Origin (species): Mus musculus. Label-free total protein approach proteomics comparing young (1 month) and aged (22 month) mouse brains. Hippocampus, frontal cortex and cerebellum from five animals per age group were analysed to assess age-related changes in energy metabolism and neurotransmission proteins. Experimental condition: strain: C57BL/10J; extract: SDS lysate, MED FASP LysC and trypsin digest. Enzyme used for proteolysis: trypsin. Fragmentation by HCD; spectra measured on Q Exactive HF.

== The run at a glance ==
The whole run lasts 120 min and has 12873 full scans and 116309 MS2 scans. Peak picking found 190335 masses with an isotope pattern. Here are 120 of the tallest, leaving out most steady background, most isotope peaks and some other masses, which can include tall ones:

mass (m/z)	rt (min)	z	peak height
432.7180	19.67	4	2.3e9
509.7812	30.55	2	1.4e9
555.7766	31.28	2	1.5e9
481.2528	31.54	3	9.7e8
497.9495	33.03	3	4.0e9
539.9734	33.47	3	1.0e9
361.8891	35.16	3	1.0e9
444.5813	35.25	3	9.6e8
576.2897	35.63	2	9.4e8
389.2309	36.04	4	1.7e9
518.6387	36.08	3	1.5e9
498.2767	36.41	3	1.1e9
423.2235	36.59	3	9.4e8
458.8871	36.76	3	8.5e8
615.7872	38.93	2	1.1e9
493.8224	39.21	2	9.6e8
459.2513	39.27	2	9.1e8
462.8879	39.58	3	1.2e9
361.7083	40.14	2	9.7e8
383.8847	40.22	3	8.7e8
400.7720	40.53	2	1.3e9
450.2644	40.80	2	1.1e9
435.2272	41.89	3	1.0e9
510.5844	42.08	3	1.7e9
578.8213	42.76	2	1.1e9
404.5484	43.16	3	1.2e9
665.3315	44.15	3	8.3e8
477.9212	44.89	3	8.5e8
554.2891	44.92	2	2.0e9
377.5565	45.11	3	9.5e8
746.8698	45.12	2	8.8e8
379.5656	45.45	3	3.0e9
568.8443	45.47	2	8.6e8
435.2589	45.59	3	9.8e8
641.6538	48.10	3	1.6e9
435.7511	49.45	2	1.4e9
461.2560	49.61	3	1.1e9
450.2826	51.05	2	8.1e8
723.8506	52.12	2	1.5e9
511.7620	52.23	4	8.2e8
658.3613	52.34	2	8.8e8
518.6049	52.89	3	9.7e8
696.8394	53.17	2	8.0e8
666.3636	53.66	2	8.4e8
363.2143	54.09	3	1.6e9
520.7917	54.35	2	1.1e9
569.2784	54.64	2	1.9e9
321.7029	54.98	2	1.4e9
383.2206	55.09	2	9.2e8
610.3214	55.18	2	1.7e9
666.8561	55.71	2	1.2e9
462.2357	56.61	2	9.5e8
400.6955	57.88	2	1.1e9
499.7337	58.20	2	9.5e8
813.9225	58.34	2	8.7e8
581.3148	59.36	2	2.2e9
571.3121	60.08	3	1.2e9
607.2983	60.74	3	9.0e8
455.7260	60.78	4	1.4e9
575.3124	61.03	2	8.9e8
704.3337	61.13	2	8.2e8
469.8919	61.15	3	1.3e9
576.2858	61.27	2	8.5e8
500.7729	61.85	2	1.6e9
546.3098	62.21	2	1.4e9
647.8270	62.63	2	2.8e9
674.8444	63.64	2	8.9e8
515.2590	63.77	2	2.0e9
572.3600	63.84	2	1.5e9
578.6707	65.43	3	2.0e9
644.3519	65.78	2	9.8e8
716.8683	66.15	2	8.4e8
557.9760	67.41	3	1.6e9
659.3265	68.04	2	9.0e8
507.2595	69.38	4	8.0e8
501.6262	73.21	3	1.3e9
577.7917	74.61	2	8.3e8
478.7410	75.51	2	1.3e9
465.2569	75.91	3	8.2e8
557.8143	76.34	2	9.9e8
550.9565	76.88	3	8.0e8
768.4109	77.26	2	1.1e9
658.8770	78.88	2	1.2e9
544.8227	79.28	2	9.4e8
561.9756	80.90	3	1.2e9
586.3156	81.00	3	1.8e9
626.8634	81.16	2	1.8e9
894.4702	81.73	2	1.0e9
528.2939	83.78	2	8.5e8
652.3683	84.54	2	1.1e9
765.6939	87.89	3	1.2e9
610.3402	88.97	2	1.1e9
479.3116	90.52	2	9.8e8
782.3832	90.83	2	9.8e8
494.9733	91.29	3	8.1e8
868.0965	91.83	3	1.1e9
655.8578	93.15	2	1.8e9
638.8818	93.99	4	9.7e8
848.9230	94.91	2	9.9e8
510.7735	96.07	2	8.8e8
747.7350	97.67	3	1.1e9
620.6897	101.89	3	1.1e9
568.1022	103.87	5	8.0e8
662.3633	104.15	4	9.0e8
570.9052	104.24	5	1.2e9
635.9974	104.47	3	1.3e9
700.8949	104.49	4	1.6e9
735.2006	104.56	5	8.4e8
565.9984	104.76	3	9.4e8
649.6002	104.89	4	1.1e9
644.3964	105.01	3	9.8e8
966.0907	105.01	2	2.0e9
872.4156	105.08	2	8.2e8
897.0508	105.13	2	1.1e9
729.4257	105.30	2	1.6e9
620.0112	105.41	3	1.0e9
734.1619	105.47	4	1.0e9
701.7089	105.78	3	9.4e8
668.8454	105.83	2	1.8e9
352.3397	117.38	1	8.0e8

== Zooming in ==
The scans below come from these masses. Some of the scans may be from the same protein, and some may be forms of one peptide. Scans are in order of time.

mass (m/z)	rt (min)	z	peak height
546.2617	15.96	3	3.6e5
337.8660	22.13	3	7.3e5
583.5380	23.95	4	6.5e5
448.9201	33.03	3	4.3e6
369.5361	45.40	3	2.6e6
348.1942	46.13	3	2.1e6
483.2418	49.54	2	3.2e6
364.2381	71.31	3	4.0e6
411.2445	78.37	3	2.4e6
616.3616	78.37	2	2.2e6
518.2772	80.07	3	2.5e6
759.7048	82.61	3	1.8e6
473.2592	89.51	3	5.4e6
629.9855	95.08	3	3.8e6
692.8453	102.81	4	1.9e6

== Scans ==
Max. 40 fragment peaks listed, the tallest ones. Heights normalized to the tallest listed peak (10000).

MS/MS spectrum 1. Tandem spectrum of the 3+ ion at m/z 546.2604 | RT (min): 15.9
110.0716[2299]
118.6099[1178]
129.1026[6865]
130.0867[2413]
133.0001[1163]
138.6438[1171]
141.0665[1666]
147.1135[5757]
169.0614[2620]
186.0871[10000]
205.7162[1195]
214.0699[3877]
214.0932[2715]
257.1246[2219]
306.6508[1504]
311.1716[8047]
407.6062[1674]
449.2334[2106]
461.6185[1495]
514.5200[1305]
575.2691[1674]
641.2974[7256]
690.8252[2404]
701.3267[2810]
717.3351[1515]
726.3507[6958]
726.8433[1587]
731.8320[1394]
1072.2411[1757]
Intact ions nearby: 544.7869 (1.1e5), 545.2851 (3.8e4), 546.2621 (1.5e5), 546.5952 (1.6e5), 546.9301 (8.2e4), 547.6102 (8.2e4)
Leading candidate: ANAVDQSHLHDSSQK [90%]
Protein: Phosphoinositide 3-kinase regulatory subunit 4 (Pik3r4, Q8VD65)
Fragment assignments:
147.1135  y1+
449.2334  y4+
701.3267  y6+
641.2974  y11++
690.8252  y12++
726.3507  y13++
186.0871  b2+
257.1246  b3+
129.1026  y1-H2O+
130.0867  y1-NH3+
575.2691  y10-NH3++
717.3351  y13-H2O++
169.0614  b2-NH3+
110.0716  imm H

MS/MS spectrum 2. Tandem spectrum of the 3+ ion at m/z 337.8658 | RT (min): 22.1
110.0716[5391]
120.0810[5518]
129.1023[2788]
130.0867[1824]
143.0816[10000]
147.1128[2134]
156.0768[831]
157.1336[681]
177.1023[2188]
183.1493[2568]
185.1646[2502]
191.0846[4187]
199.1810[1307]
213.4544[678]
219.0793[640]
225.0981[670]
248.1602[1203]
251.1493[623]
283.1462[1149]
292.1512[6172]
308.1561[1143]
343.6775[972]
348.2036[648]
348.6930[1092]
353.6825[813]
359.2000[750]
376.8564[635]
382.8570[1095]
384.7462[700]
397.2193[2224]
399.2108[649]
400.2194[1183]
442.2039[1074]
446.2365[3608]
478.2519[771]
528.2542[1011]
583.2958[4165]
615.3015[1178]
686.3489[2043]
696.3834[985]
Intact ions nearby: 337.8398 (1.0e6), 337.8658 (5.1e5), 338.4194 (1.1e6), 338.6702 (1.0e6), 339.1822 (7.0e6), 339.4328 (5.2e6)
Leading candidate: VIIAHTETK [99%]
Protein: Disco-interacting protein 2 homolog A (Dip2a, Q8BWT5)
Fragment assignments:
147.1128  y1+
248.1602  y2+
478.2519  y4+
308.1561  y5++
686.3489  y6+
343.6775  y6++
400.2194  y7++
129.1023  y1-H2O+
130.0867  y1-NH3+
185.1646  a2+
110.0716  imm H

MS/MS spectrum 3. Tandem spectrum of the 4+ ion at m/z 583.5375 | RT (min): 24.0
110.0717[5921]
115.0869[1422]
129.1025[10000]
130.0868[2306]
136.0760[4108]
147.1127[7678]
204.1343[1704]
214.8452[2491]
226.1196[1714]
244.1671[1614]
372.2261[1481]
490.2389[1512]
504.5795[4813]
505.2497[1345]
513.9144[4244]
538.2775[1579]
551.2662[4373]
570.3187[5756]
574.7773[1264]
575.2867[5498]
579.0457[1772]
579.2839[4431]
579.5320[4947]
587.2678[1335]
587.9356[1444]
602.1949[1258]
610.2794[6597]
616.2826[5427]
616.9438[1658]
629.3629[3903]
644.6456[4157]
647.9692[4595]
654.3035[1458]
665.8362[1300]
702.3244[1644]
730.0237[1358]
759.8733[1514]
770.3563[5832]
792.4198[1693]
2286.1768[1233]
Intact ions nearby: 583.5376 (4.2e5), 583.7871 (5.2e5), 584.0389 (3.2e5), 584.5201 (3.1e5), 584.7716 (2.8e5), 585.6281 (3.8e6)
Leading candidate: not identified

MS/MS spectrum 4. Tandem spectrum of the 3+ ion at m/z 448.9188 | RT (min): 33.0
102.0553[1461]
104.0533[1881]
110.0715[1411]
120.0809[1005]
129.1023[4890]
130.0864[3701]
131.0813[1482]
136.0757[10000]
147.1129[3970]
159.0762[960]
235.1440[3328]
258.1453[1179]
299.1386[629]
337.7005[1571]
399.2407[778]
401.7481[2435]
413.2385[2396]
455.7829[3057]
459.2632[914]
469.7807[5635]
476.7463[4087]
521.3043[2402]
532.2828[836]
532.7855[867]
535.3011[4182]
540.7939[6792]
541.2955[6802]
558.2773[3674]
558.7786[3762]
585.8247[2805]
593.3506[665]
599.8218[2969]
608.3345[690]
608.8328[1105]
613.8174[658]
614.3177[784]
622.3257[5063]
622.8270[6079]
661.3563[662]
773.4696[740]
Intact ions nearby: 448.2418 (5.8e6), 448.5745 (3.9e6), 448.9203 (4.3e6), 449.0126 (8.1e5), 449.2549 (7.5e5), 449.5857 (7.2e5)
Leading candidate: RAERVAAALMEK [90%]
Protein: Disco-interacting protein 2 homolog A (Dip2a, Q8BWT5)
Fragment assignments:
147.1129  y1+
413.2385  b8++
469.7807  b9++
535.3011  b10++
599.8218  b11++
129.1023  y1-H2O+
130.0864  y1-NH3+
258.1453  y2-H2O+
585.8247  y11-H2O++
102.0553  imm E
104.0533  imm M

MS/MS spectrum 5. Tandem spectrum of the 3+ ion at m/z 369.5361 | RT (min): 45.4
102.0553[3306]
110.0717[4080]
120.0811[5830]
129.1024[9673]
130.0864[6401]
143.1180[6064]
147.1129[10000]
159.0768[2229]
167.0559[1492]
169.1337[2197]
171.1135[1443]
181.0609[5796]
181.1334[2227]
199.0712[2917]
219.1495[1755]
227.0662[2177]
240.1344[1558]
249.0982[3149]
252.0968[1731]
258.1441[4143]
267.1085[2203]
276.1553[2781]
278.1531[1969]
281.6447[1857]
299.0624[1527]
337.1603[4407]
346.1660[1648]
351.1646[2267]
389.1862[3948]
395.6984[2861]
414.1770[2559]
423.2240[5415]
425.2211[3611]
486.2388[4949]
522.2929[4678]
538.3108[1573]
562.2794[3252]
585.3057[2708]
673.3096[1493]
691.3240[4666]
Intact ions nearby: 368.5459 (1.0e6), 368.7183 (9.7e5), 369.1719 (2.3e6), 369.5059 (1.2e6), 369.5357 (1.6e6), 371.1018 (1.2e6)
Leading candidate: KMEPVVFEK [99%]
Protein: Stromal membrane-associated protein 2 (Smap2, Q7TN29)
Fragment assignments:
147.1129  y1+
276.1553  y2+
423.2240  y3+
522.2929  y4+
389.1862  b3+
486.2388  b4+
585.3057  b5+
129.1024  y1-H2O+
130.0864  y1-NH3+
258.1441  y2-H2O+
102.0553  imm E
120.0811  imm F

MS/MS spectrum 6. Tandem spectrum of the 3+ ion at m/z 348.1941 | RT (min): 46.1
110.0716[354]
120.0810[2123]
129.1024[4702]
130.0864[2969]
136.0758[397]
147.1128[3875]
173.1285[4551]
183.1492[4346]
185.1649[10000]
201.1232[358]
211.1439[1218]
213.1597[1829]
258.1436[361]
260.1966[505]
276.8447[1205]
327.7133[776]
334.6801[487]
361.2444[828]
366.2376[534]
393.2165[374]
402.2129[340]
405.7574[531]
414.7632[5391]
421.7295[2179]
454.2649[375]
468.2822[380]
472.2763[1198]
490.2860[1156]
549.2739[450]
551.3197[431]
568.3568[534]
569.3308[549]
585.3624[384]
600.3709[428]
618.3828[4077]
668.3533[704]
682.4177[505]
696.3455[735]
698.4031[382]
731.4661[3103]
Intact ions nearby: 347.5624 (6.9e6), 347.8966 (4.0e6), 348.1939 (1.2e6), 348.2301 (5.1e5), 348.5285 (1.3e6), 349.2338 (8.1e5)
Leading candidate: SLGSTRFFK [99%]
Protein: Phosphoinositide 3-kinase regulatory subunit 4 (Pik3r4, Q8VD65)
Fragment assignments:
147.1128  y1+
698.4031  y5+
393.2165  y6++
421.7295  y7++
201.1232  b2+
258.1436  b3+
129.1024  y1-H2O+
130.0864  y1-NH3+
173.1285  a2+
120.0810  imm F
Further peaks fit a co-eluting peptide: LVPLKETIK, charge 3, m/z 347.56; its peaks: b2+ 213.1597, y2+ 260.1966, y3+ 361.2444, y4+ 490.2860, y5+ 618.3828, y6+ 731.4661

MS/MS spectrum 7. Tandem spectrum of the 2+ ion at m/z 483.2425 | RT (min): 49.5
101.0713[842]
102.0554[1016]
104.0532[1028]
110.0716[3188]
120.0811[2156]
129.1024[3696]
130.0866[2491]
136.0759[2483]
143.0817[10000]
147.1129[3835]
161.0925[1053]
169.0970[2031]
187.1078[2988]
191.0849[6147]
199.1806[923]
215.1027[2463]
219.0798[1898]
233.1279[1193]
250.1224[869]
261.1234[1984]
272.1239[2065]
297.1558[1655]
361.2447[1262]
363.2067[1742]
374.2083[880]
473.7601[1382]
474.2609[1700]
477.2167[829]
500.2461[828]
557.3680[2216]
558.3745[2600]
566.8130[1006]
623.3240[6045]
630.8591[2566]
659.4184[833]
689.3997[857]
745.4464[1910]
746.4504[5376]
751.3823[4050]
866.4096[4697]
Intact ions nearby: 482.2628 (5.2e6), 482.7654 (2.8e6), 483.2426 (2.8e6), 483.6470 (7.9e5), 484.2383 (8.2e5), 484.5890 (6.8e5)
Leading candidate: VDGAPYLCK [99%]
Protein: Disco-interacting protein 2 homolog A (Dip2a, Q8BWT5)
Fragment assignments:
147.1129  y1+
250.1224  y2+
363.2067  y3+
623.3240  y5+
751.3823  y7+
866.4096  y8+
215.1027  b2+
272.1239  b3+
129.1024  y1-H2O+
130.0866  y1-NH3+
187.1078  a2+
374.2083  int(PYL)
477.2167  int(PYLC)
136.0759  imm Y

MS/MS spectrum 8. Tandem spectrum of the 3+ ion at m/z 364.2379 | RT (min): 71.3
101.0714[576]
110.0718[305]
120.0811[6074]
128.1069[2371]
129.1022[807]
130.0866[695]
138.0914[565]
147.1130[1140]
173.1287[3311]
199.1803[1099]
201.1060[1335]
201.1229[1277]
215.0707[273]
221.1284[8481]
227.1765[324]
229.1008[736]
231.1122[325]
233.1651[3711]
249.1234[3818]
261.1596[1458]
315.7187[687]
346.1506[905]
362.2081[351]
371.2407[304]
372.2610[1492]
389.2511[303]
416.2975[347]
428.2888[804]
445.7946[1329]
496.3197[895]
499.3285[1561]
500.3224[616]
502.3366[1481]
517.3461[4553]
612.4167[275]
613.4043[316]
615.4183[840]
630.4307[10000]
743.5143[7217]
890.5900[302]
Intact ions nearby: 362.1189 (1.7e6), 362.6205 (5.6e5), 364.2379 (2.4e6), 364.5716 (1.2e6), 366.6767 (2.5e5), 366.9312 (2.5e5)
Leading candidate: VTFLITRLK [99%]
Protein: CAAX box 1 homolog A (Human) (Rtl8b, Q9D1F0)
Fragment assignments:
147.1130  y1+
416.2975  y3+
517.3461  y4+
630.4307  y5+
315.7187  y5++
743.5143  y6+
372.2610  y6++
890.5900  y7+
445.7946  y7++
496.3197  y8++
201.1229  b2+
129.1022  y1-H2O+
130.0866  y1-NH3+
500.3224  y4-NH3+
612.4167  y5-H2O+
613.4043  y5-NH3+
173.1287  a2+
199.1803  int(LI-CO)
221.1284  int(TF-CO)
227.1765  int(LI)
231.1122  int(TF-H2O)
233.1651  int(FL-CO)
249.1234  int(TF)
261.1596  int(FL)
362.2081  int(TFL)
371.2407  int(ITR)
120.0811  imm F

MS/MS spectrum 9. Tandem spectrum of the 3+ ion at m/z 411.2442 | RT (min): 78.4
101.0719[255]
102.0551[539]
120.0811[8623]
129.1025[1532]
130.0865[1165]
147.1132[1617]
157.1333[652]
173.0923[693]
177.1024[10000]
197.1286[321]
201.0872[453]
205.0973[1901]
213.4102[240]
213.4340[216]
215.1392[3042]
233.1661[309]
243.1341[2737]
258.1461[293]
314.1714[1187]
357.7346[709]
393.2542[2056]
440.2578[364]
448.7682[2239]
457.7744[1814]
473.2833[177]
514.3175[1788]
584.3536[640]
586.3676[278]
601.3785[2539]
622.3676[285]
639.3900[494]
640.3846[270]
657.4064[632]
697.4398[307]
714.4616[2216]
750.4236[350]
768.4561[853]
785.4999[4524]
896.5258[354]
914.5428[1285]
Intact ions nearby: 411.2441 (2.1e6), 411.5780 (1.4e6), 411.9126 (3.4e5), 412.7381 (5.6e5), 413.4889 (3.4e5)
Leading candidate: GFLEALGRLQK [99%]
Protein: Cytosolic 5'-nucleotidase 1A (Nt5c1a, A3KFX0)
Fragment assignments:
147.1132  y1+
601.3785  y5+
714.4616  y6+
357.7346  y6++
785.4999  y7+
393.2542  y7++
914.5428  y8+
457.7744  y8++
514.3175  y9++
205.0973  b2+
129.1025  y1-H2O+
130.0865  y1-NH3+
258.1461  y2-NH3+
584.3536  y5-NH3+
697.4398  y6-NH3+
896.5258  y8-H2O+
448.7682  y8-H2O++
177.1024  a2+
173.0923  int(EA-CO)
201.0872  int(EA)
215.1392  int(LE-CO)
243.1341  int(LE)
314.1714  int(LEA)
101.0719  imm Q
102.0551  imm E
120.0811  imm F

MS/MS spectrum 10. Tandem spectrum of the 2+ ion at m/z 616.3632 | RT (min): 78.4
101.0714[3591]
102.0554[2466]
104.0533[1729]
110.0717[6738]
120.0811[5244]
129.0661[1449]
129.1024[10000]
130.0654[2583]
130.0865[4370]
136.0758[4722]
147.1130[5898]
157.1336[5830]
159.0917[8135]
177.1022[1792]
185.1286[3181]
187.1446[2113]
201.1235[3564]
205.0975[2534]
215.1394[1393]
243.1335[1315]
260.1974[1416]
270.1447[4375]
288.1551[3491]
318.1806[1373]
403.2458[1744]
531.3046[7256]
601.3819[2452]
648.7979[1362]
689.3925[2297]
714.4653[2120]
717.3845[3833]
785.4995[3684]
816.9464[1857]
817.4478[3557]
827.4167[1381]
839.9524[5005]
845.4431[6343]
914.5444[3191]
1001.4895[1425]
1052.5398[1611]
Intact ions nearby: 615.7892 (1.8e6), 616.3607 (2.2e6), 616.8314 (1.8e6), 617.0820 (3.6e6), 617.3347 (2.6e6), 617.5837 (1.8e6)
The same neutral mass as scan 9, at another charge and at about the same time. The peaks in common include scan 9's b2+, y1+, y5+, y6+, y7+ and y8+.
Leading candidate: GFLEALGRLQK [98%]
Protein: Cytosolic 5'-nucleotidase 1A (Nt5c1a, A3KFX0)
Fragment assignments:
147.1130  y1+
601.3819  y5+
714.4653  y6+
785.4995  y7+
914.5444  y8+
205.0975  b2+
318.1806  b3+
129.1024  y1-H2O+
130.0865  y1-NH3+
177.1022  a2+
101.0714  imm Q
102.0554  imm E
120.0811  imm F

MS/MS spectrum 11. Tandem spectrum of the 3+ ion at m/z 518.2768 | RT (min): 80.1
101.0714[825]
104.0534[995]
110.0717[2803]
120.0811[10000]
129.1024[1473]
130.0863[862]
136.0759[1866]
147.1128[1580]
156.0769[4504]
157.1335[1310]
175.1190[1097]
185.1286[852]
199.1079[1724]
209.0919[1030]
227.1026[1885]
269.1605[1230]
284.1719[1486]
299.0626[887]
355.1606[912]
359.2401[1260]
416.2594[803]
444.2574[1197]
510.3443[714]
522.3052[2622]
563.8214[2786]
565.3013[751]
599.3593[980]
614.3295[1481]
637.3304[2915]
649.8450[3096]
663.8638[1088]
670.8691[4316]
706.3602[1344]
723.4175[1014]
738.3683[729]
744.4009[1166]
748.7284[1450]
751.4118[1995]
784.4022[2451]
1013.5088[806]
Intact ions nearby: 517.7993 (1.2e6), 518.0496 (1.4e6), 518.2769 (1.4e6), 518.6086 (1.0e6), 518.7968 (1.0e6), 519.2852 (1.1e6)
Leading candidate: EPVSRSIFDYALR [99%]
Protein: Phosphoinositide 3-kinase regulatory subunit 4 (Pik3r4, Q8VD65)
Fragment assignments:
175.1190  y1+
359.2401  y3+
522.3052  y4+
637.3304  y5+
784.4022  y6+
614.3295  y10++
663.8638  y11++
227.1026  b2+
209.0919  b2-H2O+
751.4118  b7-H2O+
1013.5088  b9-H2O+
199.1079  a2+
157.1335  int(AL-CO)
185.1286  int(AL)
444.2574  int(SRSI)
120.0811  imm F
136.0759  imm Y

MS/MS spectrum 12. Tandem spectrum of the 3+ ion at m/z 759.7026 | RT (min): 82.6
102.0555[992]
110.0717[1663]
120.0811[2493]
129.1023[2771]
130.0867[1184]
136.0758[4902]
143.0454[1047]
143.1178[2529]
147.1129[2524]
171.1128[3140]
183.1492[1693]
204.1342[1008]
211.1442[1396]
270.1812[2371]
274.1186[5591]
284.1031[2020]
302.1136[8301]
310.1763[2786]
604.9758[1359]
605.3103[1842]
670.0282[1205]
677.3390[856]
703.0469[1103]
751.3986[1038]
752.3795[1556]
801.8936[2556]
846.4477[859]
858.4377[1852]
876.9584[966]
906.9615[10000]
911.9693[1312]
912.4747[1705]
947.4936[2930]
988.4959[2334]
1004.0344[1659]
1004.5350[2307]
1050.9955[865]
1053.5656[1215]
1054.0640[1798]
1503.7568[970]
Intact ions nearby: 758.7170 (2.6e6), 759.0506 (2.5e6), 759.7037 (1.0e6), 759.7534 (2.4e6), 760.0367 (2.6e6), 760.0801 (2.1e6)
Leading candidate: DWYPLAQDTGSRTAYIEYK [90%]
Protein: Disco-interacting protein 2 homolog A (Dip2a, Q8BWT5)
Fragment assignments:
147.1129  y1+
310.1763  y2+
801.8936  y14++
858.4377  y15++
906.9615  y16++
604.9758  y16+++
988.4959  y17++
302.1136  b2+
129.1023  y1-H2O+
130.0867  y1-NH3+
284.1031  b2-H2O+
274.1186  a2+
183.1492  int(PL-CO)
211.1442  int(PL)
102.0555  imm E
136.0758  imm Y
605.3103  y16+++ M+1

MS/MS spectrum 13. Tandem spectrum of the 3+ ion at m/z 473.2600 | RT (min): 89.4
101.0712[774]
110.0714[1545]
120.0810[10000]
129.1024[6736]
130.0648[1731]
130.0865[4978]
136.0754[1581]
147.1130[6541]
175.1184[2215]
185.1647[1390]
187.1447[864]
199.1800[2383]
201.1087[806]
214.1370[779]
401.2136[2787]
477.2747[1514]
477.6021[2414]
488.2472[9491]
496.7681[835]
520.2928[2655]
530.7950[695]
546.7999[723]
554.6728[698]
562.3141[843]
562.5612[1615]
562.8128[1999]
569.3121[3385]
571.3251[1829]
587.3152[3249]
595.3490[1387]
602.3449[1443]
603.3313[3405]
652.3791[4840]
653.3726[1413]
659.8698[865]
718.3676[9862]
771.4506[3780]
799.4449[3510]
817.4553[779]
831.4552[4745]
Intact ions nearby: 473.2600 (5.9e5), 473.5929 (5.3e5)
Leading candidate: IRFWDLVSPER [99%]
Protein: Phosphoinositide 3-kinase regulatory subunit 4 (Pik3r4, Q8VD65)
Fragment assignments:
175.1184  y1+
401.2136  y3+
201.1087  y3++
488.2472  y4+
587.3152  y5+
603.3313  b4+
718.3676  b5+
831.4552  b6+
569.3121  y5-H2O+
120.0810  imm F

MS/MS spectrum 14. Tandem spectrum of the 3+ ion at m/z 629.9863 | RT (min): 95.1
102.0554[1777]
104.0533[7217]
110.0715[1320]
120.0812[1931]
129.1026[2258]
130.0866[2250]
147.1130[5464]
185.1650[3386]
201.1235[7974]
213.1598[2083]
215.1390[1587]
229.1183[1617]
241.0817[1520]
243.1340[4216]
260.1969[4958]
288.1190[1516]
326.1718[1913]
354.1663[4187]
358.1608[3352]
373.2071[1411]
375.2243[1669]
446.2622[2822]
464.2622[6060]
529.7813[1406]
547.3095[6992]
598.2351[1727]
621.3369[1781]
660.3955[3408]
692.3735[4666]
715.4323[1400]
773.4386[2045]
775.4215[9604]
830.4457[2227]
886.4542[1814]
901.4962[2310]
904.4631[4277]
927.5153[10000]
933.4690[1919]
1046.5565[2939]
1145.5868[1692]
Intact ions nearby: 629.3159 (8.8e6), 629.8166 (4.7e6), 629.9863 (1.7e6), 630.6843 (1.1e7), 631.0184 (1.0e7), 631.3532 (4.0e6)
Leading candidate: DLGNIIHNLCGHDLPEK [60%]
Protein: Phosphoinositide 3-kinase regulatory subunit 4 (Pik3r4, Q8VD65), if the peptide is right
Fragment assignments:
147.1130  y1+
373.2071  y3+
229.1183  b2+
129.1026  y1-H2O+
130.0866  y1-NH3+
201.1235  a2+
102.0554  imm E
110.0715  imm H

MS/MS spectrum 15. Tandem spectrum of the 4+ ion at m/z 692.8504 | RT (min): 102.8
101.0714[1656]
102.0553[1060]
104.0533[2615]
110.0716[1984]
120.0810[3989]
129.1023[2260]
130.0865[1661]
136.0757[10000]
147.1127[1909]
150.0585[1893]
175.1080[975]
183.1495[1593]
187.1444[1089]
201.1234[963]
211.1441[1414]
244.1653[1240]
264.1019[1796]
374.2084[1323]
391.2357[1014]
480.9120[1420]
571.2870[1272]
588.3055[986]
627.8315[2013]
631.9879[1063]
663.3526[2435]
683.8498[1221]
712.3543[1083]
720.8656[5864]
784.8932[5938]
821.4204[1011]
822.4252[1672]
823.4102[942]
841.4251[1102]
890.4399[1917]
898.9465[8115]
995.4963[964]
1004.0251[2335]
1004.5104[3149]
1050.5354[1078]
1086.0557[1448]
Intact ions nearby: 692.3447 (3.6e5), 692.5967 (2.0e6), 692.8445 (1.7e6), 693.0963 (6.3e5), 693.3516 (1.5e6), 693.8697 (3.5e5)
Leading candidate: QRMHLRDGFLADQLDPIYVAYNM as its M+2 isotope [90%]
Protein: Disco-interacting protein 2 homolog A (Dip2a, Q8BWT5)
Fragment assignments:
150.0585  y1+
264.1019  y2+
571.2870  b9++
627.8315  b10++
663.3526  b11++
720.8656  b12++
480.9120  b12+++
784.8932  b13++
841.4251  b14++
898.9465  b15++
631.9879  b16+++
1004.0251  b17++
712.3543  b12-NH3++
890.4399  b15-NH3++
995.4963  b17-NH3++
101.0714  a1+
183.1495  int(PI-CO)
211.1441  int(PI)
374.2084  int(PIY)
104.0533  imm M
110.0716  imm H
120.0810  imm F
136.0757  imm Y

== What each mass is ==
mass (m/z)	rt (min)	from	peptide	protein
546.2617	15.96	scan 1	ANAVDQSHLHDSSQK	Pik3r4
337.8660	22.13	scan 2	VIIAHTETK	Dip2a
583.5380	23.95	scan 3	unknown	-
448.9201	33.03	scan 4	RAERVAAALMEK	Dip2a
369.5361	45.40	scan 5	KMEPVVFEK	Smap2
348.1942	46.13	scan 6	SLGSTRFFK	Pik3r4
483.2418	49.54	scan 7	VDGAPYLCK	Dip2a
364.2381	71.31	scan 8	VTFLITRLK	Rtl8b
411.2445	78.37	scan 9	GFLEALGRLQK	Nt5c1a
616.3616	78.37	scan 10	GFLEALGRLQK	Nt5c1a
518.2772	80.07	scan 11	EPVSRSIFDYALR	Pik3r4
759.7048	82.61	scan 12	DWYPLAQDTGSRTAYIEYK	Dip2a
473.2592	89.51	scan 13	IRFWDLVSPER	Pik3r4
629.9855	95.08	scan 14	DLGNIIHNLCGHDLPEK (uncertain)	Pik3r4, if the peptide is right
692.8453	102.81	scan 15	QRMHLRDGFLADQLDPIYVAYNM as its M+2 isotope	Dip2a

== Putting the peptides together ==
- Scans 1, 6, 11 and 13: 4 peptides of Phosphoinositide 3-kinase regulatory subunit 4 (Pik3r4, Q8VD65). These scans cover residues 31-39, 722-734, 802-816 and 1265-1275 of its 1358 residues. Scan 14 may belong here too.
- Scans 2, 4, 7, 12 and 15: 5 peptides of Disco-interacting protein 2 homolog A (Dip2a, Q8BWT5). These scans cover residues 449-467, 685-693, 977-988, 1322-1330 and 1501-1523 of its 1523 residues.